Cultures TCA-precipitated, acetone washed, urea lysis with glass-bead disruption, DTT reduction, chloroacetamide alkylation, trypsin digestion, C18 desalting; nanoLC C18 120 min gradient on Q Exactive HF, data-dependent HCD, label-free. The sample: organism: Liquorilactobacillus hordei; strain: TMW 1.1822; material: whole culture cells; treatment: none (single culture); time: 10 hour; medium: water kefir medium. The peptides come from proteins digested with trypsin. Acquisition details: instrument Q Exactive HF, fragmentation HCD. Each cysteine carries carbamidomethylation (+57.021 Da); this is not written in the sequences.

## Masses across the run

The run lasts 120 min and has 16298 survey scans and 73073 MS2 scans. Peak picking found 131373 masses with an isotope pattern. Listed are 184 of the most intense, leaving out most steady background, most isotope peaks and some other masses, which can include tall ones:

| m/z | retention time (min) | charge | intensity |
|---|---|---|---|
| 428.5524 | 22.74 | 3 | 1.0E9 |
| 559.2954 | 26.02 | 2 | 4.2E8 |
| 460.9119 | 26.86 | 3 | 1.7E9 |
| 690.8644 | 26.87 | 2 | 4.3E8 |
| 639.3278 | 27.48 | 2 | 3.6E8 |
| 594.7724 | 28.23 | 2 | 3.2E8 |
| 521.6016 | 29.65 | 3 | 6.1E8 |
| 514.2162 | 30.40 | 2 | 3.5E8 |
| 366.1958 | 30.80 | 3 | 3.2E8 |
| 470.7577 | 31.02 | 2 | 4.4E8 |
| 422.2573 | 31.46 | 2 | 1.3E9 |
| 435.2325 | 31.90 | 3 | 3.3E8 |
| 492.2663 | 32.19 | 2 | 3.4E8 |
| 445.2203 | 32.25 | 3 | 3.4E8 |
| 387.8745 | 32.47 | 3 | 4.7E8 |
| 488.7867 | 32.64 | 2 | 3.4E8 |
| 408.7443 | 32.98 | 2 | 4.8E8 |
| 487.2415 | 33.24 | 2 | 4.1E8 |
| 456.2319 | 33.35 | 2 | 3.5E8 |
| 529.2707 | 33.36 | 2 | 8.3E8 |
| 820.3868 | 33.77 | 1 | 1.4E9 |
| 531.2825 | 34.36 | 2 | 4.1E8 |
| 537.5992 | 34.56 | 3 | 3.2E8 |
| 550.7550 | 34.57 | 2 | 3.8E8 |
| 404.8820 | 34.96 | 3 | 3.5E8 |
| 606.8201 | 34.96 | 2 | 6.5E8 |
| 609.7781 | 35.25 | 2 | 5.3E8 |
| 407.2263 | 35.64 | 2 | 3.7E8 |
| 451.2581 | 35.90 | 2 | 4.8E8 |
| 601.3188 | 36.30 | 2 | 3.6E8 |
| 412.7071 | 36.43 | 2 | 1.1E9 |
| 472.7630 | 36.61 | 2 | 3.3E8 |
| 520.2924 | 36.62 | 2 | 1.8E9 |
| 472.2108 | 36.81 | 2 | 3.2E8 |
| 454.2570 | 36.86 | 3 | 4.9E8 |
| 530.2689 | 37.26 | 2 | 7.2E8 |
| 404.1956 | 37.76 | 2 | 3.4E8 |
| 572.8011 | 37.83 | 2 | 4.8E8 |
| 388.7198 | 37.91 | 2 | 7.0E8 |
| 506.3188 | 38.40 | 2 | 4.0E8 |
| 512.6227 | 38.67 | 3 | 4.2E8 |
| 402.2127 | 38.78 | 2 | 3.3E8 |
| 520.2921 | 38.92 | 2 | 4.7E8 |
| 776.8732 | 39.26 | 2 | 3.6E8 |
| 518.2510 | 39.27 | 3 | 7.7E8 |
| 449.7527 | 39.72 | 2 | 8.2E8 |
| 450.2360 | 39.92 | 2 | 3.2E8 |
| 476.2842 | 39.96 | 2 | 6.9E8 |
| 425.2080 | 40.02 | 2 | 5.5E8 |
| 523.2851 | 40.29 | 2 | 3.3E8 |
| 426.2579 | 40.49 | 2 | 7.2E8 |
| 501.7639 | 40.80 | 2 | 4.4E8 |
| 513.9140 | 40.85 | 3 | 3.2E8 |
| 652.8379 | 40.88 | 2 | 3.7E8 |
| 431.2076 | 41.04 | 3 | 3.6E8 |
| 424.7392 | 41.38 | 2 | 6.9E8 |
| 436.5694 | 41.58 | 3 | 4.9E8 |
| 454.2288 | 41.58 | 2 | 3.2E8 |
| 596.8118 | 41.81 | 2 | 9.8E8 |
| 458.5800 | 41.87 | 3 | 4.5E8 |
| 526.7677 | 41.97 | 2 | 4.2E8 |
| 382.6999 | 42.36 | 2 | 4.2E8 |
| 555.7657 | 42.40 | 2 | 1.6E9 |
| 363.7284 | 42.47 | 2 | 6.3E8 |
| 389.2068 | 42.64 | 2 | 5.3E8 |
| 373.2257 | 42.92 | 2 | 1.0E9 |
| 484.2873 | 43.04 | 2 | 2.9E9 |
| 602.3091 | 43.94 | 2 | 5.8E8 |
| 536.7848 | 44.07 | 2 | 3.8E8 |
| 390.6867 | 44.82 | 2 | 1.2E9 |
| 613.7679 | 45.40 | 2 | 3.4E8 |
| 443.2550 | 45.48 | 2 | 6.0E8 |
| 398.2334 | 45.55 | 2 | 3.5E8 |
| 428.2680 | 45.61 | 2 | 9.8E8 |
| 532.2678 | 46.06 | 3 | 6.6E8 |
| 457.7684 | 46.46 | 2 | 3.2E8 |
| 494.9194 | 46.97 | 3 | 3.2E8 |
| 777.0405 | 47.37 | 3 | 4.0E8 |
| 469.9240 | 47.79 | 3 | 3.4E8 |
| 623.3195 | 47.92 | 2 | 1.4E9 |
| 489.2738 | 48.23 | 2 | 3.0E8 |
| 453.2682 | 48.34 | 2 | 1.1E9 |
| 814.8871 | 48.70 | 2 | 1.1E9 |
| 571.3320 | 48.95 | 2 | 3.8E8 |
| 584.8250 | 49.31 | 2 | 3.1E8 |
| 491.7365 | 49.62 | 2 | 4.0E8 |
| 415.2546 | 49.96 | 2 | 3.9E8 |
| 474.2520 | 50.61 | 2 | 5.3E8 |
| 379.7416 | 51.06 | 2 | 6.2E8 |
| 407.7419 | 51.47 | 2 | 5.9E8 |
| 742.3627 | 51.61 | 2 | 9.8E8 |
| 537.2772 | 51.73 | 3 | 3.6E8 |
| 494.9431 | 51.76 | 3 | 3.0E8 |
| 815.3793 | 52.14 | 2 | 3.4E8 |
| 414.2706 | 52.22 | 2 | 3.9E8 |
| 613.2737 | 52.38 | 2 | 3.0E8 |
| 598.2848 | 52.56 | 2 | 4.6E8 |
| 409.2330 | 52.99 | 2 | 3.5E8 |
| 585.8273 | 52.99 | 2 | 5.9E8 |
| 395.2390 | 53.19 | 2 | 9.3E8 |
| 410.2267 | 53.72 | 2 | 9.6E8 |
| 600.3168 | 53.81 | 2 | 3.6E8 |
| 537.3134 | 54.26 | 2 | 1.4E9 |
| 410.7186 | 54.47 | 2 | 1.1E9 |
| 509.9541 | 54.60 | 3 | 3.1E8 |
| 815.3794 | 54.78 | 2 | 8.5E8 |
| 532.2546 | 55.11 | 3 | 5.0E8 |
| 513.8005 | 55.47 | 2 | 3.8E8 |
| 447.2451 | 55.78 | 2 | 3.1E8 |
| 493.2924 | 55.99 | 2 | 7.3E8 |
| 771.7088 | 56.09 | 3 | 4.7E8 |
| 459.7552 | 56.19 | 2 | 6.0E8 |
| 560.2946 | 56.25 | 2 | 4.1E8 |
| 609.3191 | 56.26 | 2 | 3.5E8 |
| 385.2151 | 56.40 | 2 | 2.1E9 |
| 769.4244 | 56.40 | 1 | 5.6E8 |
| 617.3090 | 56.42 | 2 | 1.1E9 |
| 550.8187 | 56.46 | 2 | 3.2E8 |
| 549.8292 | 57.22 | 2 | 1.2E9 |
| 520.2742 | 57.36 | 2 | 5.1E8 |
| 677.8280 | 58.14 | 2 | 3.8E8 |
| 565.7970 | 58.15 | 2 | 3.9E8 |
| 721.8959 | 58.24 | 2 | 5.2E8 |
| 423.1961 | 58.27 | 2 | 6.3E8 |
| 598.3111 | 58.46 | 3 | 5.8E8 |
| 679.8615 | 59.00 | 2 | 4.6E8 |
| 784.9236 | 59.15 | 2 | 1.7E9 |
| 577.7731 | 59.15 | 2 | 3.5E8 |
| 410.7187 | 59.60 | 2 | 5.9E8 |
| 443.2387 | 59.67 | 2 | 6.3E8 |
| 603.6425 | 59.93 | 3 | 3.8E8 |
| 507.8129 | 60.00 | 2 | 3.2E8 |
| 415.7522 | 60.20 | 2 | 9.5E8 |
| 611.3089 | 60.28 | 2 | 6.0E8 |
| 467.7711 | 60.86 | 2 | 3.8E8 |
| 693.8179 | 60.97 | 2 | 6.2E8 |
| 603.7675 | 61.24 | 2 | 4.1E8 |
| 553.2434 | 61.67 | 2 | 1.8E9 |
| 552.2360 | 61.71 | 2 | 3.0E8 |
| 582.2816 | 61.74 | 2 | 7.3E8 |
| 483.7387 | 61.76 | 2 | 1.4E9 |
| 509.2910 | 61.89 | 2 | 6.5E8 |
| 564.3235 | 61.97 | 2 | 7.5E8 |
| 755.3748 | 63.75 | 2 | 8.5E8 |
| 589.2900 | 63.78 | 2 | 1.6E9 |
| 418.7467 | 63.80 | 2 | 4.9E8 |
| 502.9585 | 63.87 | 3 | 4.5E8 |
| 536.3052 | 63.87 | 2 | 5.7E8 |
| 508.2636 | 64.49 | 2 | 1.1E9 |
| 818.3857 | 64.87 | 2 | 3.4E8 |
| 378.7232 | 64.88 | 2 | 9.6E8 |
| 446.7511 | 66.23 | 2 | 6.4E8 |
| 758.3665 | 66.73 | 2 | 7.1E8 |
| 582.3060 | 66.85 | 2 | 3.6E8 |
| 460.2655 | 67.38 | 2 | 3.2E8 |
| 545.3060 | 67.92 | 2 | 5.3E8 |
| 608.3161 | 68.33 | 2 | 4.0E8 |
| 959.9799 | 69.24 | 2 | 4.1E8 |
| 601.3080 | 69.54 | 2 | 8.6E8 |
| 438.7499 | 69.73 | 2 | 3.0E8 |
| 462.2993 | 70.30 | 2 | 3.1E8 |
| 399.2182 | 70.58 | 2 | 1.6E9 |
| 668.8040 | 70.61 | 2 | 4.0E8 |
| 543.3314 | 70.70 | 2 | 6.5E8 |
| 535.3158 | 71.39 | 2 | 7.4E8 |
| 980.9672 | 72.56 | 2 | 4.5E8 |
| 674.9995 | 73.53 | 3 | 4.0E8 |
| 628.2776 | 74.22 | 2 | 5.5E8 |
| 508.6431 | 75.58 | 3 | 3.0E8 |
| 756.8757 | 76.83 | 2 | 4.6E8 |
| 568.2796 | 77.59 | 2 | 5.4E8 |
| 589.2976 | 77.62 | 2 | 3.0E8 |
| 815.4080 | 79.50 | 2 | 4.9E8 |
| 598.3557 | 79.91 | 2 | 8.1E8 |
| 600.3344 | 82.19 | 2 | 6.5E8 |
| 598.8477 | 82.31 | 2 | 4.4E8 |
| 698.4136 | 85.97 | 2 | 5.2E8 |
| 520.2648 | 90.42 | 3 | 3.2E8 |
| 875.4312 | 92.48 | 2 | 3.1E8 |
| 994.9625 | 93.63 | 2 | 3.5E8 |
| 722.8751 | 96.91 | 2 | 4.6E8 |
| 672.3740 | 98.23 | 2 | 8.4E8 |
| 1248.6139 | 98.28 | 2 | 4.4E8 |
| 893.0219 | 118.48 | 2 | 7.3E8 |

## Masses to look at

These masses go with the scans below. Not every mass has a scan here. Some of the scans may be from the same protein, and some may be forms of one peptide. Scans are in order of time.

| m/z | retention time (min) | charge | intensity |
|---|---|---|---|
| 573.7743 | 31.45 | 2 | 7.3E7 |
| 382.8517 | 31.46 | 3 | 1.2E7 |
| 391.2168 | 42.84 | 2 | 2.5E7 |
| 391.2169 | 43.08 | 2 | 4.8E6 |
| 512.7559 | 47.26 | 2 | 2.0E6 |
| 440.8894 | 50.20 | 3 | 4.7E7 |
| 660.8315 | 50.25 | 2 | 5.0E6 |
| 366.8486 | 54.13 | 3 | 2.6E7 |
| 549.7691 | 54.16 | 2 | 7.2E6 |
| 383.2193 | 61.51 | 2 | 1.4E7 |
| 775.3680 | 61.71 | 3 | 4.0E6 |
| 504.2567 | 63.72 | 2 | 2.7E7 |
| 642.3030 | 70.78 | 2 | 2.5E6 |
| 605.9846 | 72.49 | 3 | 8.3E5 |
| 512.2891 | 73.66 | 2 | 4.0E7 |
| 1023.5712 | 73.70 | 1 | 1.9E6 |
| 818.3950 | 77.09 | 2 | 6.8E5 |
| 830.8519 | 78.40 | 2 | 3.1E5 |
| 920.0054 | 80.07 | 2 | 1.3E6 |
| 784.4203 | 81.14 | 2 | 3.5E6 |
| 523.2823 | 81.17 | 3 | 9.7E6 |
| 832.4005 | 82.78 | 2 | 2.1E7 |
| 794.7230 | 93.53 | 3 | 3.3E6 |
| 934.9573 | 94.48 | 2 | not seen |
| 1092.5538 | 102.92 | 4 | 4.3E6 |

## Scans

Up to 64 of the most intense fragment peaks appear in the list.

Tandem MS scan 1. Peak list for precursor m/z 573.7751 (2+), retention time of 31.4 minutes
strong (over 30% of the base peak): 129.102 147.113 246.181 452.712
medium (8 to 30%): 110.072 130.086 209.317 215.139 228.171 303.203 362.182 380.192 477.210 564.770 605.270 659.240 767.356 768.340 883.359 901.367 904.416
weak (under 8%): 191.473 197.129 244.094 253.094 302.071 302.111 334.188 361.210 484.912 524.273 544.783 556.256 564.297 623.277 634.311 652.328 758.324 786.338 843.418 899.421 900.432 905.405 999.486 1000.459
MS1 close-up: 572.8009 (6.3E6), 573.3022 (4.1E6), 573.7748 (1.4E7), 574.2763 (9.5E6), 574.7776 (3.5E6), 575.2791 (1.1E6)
Best candidate: ELHDQYDVK (confidence 0.99)
From: Lysine--tRNA ligase (lysS, A0A3Q8CDI8, Liquorilactobacillus hordei)
Fragment matches: 147.113 y1, 246.181 y2, 361.210 y3, 524.273 y4, 652.328 y5, 767.356 y6, 904.416 y7, 452.712 y7++, 380.192 b3, 623.277 b5, 786.338 b6, 901.367 b7, 129.102 y1-H2O, 130.086 y1-NH3, 228.171 y2-H2O, 999.486 y8-H2O, 362.182 b3-H2O, 477.210 b4-H2O, 605.270 b5-H2O, 883.359 b7-H2O, 215.139 a2, 564.770 p-H2O++, 244.094 DQ internal, 253.094 HD internal, 110.072 Imm-H

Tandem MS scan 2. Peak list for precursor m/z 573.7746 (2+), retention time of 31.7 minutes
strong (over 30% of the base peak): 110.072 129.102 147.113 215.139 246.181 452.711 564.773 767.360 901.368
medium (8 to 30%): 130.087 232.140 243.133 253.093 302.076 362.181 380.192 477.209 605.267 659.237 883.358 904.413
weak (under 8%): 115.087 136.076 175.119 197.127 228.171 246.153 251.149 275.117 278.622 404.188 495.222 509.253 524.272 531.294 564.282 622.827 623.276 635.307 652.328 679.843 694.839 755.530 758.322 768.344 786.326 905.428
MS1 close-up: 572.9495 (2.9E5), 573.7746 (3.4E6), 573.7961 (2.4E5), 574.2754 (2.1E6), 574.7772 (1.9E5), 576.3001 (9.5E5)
The same precursor as scan 1 and at about the same time. The peaks in common include scan 1's b7, y1, y2, y4, y5, y6, y7 and y7++.
Best candidate: ELHDQYDVK (confidence 0.99)
From: Lysine--tRNA ligase (lysS, A0A3Q8CDI8, Liquorilactobacillus hordei)
Fragment matches: 147.113 y1, 246.181 y2, 524.272 y4, 652.328 y5, 767.360 y6, 904.413 y7, 452.711 y7++, 509.253 y8++, 243.133 b2, 380.192 b3, 495.222 b4, 623.276 b5, 901.368 b7, 129.102 y1-H2O, 130.087 y1-NH3, 228.171 y2-H2O, 635.307 y5-NH3, 362.181 b3-H2O, 477.209 b4-H2O, 605.267 b5-H2O, 883.358 b7-H2O, 215.139 a2, 564.773 p-H2O++, 251.149 LH internal, 253.093 HD internal, 110.072 Imm-H, 136.076 Imm-Y

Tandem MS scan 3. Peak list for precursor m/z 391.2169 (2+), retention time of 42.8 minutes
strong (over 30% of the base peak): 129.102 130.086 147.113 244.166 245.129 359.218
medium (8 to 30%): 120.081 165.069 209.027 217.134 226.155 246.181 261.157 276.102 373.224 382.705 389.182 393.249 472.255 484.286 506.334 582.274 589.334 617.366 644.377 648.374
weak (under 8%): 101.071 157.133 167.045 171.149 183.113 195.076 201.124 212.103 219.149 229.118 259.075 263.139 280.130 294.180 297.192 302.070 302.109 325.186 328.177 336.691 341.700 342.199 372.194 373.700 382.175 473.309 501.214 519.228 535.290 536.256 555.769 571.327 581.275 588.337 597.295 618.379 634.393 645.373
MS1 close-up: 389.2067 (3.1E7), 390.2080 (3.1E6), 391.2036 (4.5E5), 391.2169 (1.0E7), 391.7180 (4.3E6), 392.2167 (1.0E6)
Best candidate: AGM[Oxidation]LFVK (confidence 0.99)
From: Zn-dependent hydrolase (BSQ49_10130, A0A3Q8CKS9, Liquorilactobacillus hordei)
Fragment matches: 147.113 y1, 246.181 y2, 393.249 y3, 506.334 y4, 276.102 b3, 389.182 b4, 536.256 b5, 129.102 y1-H2O, 130.086 y1-NH3, 212.103 b3-CH4SO, 325.186 b4-CH4SO, 472.255 b5-CH4SO, 571.327 b6-CH4SO, 101.071 a2, 359.218 p-CH4SO++, 382.705 p-NH3++, 120.081 Imm-F

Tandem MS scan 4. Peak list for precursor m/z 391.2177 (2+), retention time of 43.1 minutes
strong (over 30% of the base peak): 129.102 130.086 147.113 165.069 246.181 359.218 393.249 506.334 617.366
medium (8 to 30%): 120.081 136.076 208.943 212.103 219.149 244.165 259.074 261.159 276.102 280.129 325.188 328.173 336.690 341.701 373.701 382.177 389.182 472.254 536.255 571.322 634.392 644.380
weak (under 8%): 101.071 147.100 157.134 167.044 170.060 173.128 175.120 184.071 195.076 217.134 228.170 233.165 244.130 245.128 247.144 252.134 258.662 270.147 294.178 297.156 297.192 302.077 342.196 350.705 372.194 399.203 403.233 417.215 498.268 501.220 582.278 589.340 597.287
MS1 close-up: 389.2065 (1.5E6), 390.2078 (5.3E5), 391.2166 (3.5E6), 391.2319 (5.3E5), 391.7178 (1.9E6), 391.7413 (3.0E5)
Same precursor as scan 3 and at about the same time. Recurring here: that scan's b3, b4, b5, y1, y2, y3 and y4.
Best candidate: AGM[Oxidation]LFVK (confidence 0.99)
From: Zn-dependent hydrolase (BSQ49_10130, A0A3Q8CKS9, Liquorilactobacillus hordei)
Fragment matches: 147.113 y1, 246.181 y2, 393.249 y3, 506.334 y4, 276.102 b3, 389.182 b4, 536.255 b5, 129.102 y1-H2O, 130.086 y1-NH3, 228.170 y2-H2O, 212.103 b3-CH4SO, 325.188 b4-CH4SO, 472.254 b5-CH4SO, 571.322 b6-CH4SO, 101.071 a2, 359.218 p-CH4SO++, 219.149 FV-CO internal, 233.165 LF-CO internal, 247.144 FV internal, 261.159 LF internal, 120.081 Imm-F

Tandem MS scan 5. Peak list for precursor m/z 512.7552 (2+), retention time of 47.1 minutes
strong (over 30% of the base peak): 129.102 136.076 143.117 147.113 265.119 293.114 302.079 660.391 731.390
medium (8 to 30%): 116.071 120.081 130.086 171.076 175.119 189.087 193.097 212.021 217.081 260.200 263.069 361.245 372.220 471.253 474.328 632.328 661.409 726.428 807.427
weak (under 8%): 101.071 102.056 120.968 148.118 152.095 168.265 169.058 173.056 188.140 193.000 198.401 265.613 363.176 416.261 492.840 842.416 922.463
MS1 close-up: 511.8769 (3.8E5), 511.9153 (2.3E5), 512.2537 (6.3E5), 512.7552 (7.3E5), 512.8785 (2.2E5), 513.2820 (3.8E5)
Best candidate: TDM[Oxidation]GELTLK as its M+1 isotope (confidence 0.99)
From: Lysine--tRNA ligase (lysS, A0A3Q8CDI8, Liquorilactobacillus hordei)
Fragment matches: 147.113 y1, 260.200 y2, 361.245 y3, 474.328 y4, 660.391 y6, 807.427 y7, 217.081 b2, 129.102 y1-H2O, 130.086 y1-NH3, 189.087 a2, 102.056 Imm-E, 148.118 y1 13C

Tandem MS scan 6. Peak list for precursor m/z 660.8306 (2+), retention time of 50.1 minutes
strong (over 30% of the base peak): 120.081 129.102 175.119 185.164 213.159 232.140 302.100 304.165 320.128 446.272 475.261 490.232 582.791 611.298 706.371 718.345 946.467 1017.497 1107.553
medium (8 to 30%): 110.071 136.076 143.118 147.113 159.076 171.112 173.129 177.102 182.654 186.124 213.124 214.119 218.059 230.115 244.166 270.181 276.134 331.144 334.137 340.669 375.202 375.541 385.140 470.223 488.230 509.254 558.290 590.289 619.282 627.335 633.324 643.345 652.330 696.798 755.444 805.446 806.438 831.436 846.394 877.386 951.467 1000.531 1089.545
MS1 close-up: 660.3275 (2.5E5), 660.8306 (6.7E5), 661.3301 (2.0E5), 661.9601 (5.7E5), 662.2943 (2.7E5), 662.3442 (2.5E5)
Best candidate: VGFADIQDKDGR (confidence 0.99)
From: Lysine--tRNA ligase (lysS, A0A3Q8CDI8, Liquorilactobacillus hordei)
Fragment matches: 175.119 y1, 232.140 y2, 475.261 y4, 590.289 y5, 718.345 y6, 831.436 y7, 946.467 y8, 1017.497 y9, 509.254 y9++, 582.791 y10++, 611.298 y11++, 304.165 b3, 375.202 b4, 490.232 b5, 846.394 b8, 129.102 a2, 652.330 p-NH3++, 276.134 GFA internal, 120.081 Imm-F

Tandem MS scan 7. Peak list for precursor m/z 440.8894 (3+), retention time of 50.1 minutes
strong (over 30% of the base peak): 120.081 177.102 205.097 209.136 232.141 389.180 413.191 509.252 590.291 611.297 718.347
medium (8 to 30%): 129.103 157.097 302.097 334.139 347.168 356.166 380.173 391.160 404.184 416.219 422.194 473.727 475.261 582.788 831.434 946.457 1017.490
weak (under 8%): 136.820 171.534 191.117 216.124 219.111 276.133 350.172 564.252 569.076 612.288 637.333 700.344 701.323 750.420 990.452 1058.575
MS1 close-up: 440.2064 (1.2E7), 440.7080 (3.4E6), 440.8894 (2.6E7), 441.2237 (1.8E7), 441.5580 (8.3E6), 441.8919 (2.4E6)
Same neutral mass as scan 6, at another charge and at about the same time. Shared peaks include scan 6's y5, y6, y7, y8, y9, y9++, y10++ and y11++.
Best candidate: VGFADIQDKDGR (confidence 0.99)
From: Lysine--tRNA ligase (lysS, A0A3Q8CDI8, Liquorilactobacillus hordei)
Fragment matches: 232.141 y2, 347.168 y3, 475.261 y4, 590.291 y5, 718.347 y6, 831.434 y7, 416.219 y7++, 946.457 y8, 473.727 y8++, 1017.490 y9, 509.252 y9++, 582.788 y10++, 611.297 y11++, 157.097 b2, 700.344 y6-H2O, 701.323 y6-NH3, 129.103 a2, 177.102 GF-CO internal, 191.117 FA-CO internal, 205.097 GF internal, 219.111 FA internal, 276.133 GFA internal, 334.139 FAD internal, 391.160 GFAD internal, 120.081 Imm-F

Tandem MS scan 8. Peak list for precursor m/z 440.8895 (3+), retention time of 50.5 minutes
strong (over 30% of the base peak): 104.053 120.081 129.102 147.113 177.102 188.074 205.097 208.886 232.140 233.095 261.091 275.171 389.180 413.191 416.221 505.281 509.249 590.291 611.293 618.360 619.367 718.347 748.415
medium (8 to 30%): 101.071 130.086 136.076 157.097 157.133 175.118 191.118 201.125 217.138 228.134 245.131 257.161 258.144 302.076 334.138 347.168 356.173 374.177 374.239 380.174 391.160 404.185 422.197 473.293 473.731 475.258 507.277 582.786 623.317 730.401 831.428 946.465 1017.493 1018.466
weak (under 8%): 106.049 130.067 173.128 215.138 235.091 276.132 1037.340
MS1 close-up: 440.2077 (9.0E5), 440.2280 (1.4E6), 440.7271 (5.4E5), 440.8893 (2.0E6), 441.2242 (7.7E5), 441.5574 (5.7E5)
Same neutral mass as scan 6, in a different charge state and at about the same time. Recurring here: scan 6's y5, y6, y7, y8, y9, y9++, y10++ and y11++.
Best candidate: VGFADIQDKDGR (confidence 0.99)
From: Lysine--tRNA ligase (lysS, A0A3Q8CDI8, Liquorilactobacillus hordei)
Fragment matches: 175.118 y1, 232.140 y2, 347.168 y3, 475.258 y4, 590.291 y5, 718.347 y6, 831.428 y7, 416.221 y7++, 946.465 y8, 473.731 y8++, 1017.493 y9, 509.249 y9++, 582.786 y10++, 611.293 y11++, 157.097 b2, 129.102 a2, 276.132 GFA internal, 334.138 FAD internal, 391.160 GFAD internal, 101.071 Imm-Q, 120.081 Imm-F

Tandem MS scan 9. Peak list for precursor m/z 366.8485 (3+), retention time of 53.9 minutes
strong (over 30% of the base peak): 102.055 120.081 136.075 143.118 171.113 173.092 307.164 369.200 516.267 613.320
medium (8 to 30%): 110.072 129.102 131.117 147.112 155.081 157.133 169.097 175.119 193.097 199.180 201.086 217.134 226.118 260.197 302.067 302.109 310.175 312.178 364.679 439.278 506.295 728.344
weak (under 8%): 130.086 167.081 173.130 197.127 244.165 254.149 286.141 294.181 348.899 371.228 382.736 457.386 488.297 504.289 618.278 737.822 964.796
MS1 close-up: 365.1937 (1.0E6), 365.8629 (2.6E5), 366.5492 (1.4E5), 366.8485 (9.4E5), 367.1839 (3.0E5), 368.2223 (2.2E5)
Best candidate: AEGIDPFGHR (confidence 0.99)
From: Lysine--tRNA ligase (lysS, A0A3Q8CDI8, Liquorilactobacillus hordei)
Fragment matches: 175.119 y1, 312.178 y2, 369.200 y3, 516.267 y4, 613.320 y5, 307.164 y5++, 728.344 y6, 364.679 y6++, 201.086 b2, 173.092 a2, 143.118 GI-CO internal, 171.113 GI internal, 286.141 GID internal, 102.055 Imm-E, 110.072 Imm-H, 120.081 Imm-F

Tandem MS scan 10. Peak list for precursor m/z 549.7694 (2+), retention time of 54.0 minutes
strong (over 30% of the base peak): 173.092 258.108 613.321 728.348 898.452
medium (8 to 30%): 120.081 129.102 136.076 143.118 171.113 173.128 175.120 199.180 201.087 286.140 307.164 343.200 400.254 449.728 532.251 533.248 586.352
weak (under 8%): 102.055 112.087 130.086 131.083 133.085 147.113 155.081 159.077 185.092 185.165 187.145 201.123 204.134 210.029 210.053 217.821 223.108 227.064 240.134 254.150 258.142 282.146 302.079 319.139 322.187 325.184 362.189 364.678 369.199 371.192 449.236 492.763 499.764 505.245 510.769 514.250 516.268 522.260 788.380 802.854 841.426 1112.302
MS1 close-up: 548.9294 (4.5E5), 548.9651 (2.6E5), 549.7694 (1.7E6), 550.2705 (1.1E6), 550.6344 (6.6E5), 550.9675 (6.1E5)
The same neutral mass as scan 9, in a different charge state and at about the same time. Recurring here: scan 9's b2, y1, y3, y4, y5, y5++, y6 and y6++.
Best candidate: AEGIDPFGHR (confidence 0.99)
From: Lysine--tRNA ligase (lysS, A0A3Q8CDI8, Liquorilactobacillus hordei)
Fragment matches: 175.120 y1, 369.199 y3, 516.268 y4, 613.321 y5, 307.164 y5++, 728.348 y6, 364.678 y6++, 841.426 y7, 898.452 y8, 449.728 y8++, 514.250 y9++, 201.087 b2, 258.108 b3, 371.192 b4, 505.245 y9-H2O++, 173.092 a2, 343.200 a4, 143.118 GI-CO internal, 171.113 GI internal, 286.140 GID internal, 102.055 Imm-E, 112.087 Imm-R-NH3, 120.081 Imm-F

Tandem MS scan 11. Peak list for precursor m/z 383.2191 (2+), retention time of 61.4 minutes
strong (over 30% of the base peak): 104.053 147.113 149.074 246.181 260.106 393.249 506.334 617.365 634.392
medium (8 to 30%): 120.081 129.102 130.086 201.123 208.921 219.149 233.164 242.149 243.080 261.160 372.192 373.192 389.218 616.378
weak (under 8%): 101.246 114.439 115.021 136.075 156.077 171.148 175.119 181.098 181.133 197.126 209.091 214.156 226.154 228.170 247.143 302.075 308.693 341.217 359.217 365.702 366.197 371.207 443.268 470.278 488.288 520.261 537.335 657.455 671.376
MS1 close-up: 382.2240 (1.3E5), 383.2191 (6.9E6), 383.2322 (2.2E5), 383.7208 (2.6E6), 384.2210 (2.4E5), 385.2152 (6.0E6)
Compared with scan 3, the neutral mass is about 16.00 Da lighter. Shared peaks include scan 3's y1, y2, y3 and y4. Moved by the same mass: scan 3's b3 to 260.106, b4 to 373.192, b5 to 520.261.
Best candidate: AGMLFVK (confidence 0.99)
From: Zn-dependent hydrolase (BSQ49_10130, A0A3Q8CKS9, Liquorilactobacillus hordei)
Fragment matches: 147.113 y1, 246.181 y2, 393.249 y3, 506.334 y4, 260.106 b3, 373.192 b4, 520.261 b5, 129.102 y1-H2O, 130.086 y1-NH3, 228.170 y2-H2O, 219.149 FV-CO internal, 233.164 LF-CO internal, 247.143 FV internal, 261.160 LF internal, 104.053 Imm-M, 120.081 Imm-F

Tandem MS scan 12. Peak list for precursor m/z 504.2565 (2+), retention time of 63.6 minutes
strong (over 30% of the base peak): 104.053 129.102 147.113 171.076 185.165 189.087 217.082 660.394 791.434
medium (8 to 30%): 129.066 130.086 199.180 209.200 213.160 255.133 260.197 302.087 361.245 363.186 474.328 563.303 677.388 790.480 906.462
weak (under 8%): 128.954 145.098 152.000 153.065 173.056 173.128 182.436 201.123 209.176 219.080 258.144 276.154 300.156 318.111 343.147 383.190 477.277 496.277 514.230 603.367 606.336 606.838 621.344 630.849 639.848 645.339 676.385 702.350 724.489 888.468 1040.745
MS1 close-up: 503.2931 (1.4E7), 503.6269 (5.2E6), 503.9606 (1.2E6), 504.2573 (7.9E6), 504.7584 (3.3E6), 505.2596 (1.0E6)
Best candidate: TDMGELTLK (confidence 0.99)
From: Lysine--tRNA ligase (lysS, A0A3Q8CDI8, Liquorilactobacillus hordei)
Fragment matches: 147.113 y1, 260.197 y2, 361.245 y3, 474.328 y4, 603.367 y5, 660.394 y6, 791.434 y7, 906.462 y8, 217.082 b2, 129.102 y1-H2O, 130.086 y1-NH3, 189.087 a2, 300.156 GEL internal, 318.111 MGE internal, 104.053 Imm-M

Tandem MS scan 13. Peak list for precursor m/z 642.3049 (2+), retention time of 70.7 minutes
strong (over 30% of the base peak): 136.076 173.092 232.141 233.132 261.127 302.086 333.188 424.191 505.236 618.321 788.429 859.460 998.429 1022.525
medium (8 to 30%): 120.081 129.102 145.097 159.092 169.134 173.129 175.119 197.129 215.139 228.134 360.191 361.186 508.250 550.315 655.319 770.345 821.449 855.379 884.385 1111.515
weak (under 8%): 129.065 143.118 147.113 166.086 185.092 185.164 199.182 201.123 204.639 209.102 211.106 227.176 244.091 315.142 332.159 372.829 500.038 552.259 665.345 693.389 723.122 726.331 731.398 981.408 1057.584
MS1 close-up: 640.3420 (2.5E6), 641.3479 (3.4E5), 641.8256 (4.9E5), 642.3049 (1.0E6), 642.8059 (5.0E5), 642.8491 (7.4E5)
Best candidate: TAINNDFFEGR (confidence 0.99)
From: PDZ domain-containing protein (BSQ49_03045, A0A3Q8CX74, Liquorilactobacillus hordei)
Fragment matches: 175.119 y1, 232.141 y2, 361.186 y3, 508.250 y4, 655.319 y5, 770.345 y6, 884.385 y7, 998.429 y8, 1111.515 y9, 173.092 b2, 981.408 y8-NH3, 145.097 a2, 120.081 Imm-F
Probable co-eluting peptide: M[Oxidation]LYAGIIGDTGR/2 at m/z 641.83, with 261.127 b2, 333.188 y3, 424.191 b3, 505.236 y5, 618.321 y6, 788.429 y8, 859.460 y9, 1022.525 y10

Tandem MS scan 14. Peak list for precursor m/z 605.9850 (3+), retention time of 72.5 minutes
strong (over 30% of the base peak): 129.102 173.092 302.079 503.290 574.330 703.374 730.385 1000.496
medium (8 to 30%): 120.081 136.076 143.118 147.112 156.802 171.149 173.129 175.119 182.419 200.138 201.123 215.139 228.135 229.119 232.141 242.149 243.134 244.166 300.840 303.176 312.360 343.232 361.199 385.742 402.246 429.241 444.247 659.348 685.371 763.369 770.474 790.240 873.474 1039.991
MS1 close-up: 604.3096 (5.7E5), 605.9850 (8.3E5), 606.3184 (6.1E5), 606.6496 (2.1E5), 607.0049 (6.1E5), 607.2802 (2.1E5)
Best candidate: TKEELDNLGIEATVAGR (confidence 0.98)
From: Lysine--tRNA ligase (lysS, A0A3Q8CDI8, Liquorilactobacillus hordei)
Fragment matches: 175.119 y1, 232.141 y2, 303.176 y3, 402.246 y4, 503.290 y5, 574.330 y6, 703.374 y7, 873.474 y9, 1000.496 b9, 685.371 y7-H2O, 228.135 VAG internal

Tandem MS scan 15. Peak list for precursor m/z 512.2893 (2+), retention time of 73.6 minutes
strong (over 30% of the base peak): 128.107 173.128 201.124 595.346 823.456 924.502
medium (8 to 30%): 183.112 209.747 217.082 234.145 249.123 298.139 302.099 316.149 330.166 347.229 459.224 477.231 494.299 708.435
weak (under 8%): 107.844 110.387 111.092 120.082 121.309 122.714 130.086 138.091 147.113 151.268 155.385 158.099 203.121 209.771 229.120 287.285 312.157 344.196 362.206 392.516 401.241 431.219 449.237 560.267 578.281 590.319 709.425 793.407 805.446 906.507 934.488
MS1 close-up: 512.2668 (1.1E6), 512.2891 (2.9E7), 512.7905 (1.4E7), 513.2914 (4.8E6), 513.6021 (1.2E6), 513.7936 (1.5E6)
Best candidate: VTDITFLSK (confidence 0.99)
From: Lysine--tRNA ligase (lysS, A0A3Q8CDI8, Liquorilactobacillus hordei)
Fragment matches: 147.113 y1, 234.145 y2, 347.229 y3, 494.299 y4, 595.346 y5, 708.435 y6, 823.456 y7, 924.502 y8, 201.124 b2, 316.149 b3, 130.086 y1-NH3, 805.446 y7-H2O, 183.112 b2-H2O, 298.139 b3-H2O, 173.128 a2, 217.082 TD internal, 229.120 DI internal, 249.123 TF internal, 312.157 TDI-H2O internal, 330.166 TDI internal, 344.196 ITF-H2O internal, 362.206 ITF internal, 449.237 TFLS internal, 120.082 Imm-F

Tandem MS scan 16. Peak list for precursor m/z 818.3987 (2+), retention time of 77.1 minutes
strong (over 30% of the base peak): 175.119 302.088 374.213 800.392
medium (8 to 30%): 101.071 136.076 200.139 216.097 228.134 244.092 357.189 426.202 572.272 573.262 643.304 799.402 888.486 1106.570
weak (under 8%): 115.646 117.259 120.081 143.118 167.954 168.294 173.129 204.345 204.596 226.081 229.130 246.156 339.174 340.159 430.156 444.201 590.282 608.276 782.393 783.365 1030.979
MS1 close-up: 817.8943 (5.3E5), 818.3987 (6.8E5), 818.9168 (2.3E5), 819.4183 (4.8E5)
Best candidate: no reliable match

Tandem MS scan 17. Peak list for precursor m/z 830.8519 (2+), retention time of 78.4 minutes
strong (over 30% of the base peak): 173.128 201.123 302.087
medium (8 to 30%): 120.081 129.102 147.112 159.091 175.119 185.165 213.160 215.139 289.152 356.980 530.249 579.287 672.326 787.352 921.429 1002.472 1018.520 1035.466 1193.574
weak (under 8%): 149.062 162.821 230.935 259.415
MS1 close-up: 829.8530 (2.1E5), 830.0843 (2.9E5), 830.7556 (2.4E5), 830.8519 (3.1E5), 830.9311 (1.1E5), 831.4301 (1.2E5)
Best candidate: unknown

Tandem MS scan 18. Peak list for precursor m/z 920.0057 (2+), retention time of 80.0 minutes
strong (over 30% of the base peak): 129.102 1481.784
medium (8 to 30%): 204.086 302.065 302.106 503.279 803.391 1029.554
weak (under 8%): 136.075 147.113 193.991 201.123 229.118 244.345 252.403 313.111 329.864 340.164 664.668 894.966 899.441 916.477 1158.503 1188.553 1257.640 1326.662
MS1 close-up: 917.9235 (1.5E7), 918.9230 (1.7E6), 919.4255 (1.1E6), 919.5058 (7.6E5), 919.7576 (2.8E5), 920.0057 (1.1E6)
Best candidate: unknown

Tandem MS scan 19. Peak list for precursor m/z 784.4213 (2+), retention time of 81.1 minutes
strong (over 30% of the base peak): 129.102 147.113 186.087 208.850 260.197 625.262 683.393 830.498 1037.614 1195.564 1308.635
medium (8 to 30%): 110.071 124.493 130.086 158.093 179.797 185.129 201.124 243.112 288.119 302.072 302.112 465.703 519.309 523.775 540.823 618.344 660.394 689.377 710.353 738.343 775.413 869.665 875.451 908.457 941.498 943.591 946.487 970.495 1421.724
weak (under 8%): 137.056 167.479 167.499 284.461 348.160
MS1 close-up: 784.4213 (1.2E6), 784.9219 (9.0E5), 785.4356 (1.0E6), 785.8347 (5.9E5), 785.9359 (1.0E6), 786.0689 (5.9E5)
Best candidate: SDLGDHLGLTGEIIK (confidence 0.99)
From: Lysine--tRNA ligase (lysS, A0A3Q8CDI8, Liquorilactobacillus hordei)
Fragment matches: 147.113 y1, 260.197 y2, 660.394 y6, 830.498 y8, 943.591 y9, 540.823 y10++, 683.393 y13++, 625.262 b6, 738.343 b7, 908.457 b9, 1195.564 b12, 1308.635 b13, 1421.724 b14, 129.102 y1-H2O, 130.086 y1-NH3, 618.344 y12-NH3++, 775.413 p-H2O++, 288.119 TGE internal, 110.071 Imm-H

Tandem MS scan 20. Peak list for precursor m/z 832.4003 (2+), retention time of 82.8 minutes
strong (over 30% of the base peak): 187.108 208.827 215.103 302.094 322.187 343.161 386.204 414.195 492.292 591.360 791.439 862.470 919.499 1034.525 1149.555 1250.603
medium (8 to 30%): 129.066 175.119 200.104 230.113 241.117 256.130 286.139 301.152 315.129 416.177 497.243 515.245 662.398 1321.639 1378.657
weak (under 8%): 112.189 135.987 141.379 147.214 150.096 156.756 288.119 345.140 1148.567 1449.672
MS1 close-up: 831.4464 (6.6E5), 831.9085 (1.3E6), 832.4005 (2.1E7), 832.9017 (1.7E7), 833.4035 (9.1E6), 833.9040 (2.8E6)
Best candidate: no confident match
Some peaks fit a peptide that may have been co-isolated: DVAGATDNGAEAVGLFR/2 at m/z 831.91, with 175.119 y1, 215.103 b2, 286.139 b3, 322.187 y2, 343.161 b4, 414.195 b5, 492.292 y4, 515.245 b6, 591.360 y5, 662.398 y6, 791.439 y7, 919.499 y9, 1148.567 y11

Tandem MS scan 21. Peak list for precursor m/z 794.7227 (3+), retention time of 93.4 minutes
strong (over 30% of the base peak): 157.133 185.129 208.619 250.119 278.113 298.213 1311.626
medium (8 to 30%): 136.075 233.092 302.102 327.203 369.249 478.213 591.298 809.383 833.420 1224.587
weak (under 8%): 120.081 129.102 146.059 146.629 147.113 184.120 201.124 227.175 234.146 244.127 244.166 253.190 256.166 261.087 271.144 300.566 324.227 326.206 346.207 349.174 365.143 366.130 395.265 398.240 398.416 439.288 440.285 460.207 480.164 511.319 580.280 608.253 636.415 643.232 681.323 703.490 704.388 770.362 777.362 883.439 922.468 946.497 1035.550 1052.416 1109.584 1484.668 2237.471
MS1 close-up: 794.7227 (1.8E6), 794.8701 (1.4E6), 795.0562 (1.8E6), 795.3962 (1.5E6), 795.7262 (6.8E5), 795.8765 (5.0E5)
Best candidate: no reliable match
Some peaks fit a peptide that may have been co-isolated: NYSDYIEIIEDKS/2 at m/z 794.87, with 234.146 y2, 278.113 b2, 349.174 y3, 365.143 b3, 478.213 y4, 591.298 y5, 643.232 b5, 833.420 y7, 1311.626 y11

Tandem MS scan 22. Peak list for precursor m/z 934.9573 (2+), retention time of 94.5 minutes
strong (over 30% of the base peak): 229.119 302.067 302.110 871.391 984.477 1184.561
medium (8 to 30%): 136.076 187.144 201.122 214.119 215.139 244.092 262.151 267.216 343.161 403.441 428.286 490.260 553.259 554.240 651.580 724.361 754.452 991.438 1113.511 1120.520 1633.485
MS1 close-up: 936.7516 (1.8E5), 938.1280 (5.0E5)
Best candidate: none found

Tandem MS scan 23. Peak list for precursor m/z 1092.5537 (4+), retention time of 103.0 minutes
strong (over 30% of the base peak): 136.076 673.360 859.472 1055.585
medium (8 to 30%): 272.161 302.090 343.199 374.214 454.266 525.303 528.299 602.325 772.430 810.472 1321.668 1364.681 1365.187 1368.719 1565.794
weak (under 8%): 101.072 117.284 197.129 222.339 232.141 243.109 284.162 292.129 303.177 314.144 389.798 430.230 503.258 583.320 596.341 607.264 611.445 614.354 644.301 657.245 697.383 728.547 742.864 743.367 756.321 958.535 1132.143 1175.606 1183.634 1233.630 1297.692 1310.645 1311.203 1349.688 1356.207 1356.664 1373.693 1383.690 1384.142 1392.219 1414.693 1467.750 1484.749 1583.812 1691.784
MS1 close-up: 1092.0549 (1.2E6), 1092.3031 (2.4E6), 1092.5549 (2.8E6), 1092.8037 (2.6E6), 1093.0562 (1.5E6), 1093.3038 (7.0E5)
Best candidate: no reliable match

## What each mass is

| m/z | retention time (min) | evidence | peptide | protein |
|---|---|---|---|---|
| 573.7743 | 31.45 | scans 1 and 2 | ELHDQYDVK | lysS |
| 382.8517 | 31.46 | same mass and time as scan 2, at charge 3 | ELHDQYDVK | lysS |
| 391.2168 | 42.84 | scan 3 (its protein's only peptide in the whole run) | AGM[Oxidation]LFVK | Zn-dependent hydrolase (A0A3Q8CKS9) (rests on one peptide) |
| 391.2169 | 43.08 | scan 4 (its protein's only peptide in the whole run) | AGM[Oxidation]LFVK | Zn-dependent hydrolase (A0A3Q8CKS9) (rests on one peptide) |
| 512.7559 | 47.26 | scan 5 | TDM[Oxidation]GELTLK as its M+1 isotope | lysS |
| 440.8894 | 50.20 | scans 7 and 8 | VGFADIQDKDGR | lysS |
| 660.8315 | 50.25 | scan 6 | VGFADIQDKDGR | lysS |
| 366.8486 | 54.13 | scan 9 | AEGIDPFGHR | lysS |
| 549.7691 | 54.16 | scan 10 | AEGIDPFGHR | lysS |
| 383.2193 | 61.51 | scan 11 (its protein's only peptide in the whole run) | AGMLFVK | Zn-dependent hydrolase (A0A3Q8CKS9) (rests on one peptide) |
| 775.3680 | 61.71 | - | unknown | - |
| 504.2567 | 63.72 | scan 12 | TDMGELTLK | lysS |
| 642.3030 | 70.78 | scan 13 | TAINNDFFEGR | PDZ domain-containing protein (A0A3Q8CX74) |
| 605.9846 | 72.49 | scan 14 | TKEELDNLGIEATVAGR | lysS |
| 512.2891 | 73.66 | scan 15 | VTDITFLSK | lysS |
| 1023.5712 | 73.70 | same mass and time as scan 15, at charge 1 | VTDITFLSK | lysS |
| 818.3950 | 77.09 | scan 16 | unknown | - |
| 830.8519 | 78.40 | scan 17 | unknown | - |
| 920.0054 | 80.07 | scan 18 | unknown | - |
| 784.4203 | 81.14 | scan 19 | SDLGDHLGLTGEIIK | lysS |
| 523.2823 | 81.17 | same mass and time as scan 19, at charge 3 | SDLGDHLGLTGEIIK | lysS |
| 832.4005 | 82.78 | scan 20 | unknown | - |
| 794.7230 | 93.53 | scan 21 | unknown | - |
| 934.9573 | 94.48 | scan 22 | unknown | - |
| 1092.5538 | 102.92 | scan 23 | unknown | - |

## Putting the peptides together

- Scans 1, 2, 5, 6, 7, 8, 9, 10, 12, 14, 15 and 19: 7 peptides of Lysine--tRNA ligase (lysS, A0A3Q8CDI8, Liquorilactobacillus hordei). These scans cover residues 17-26, 35-60, 70-81 and 102-134 of its 491 residues.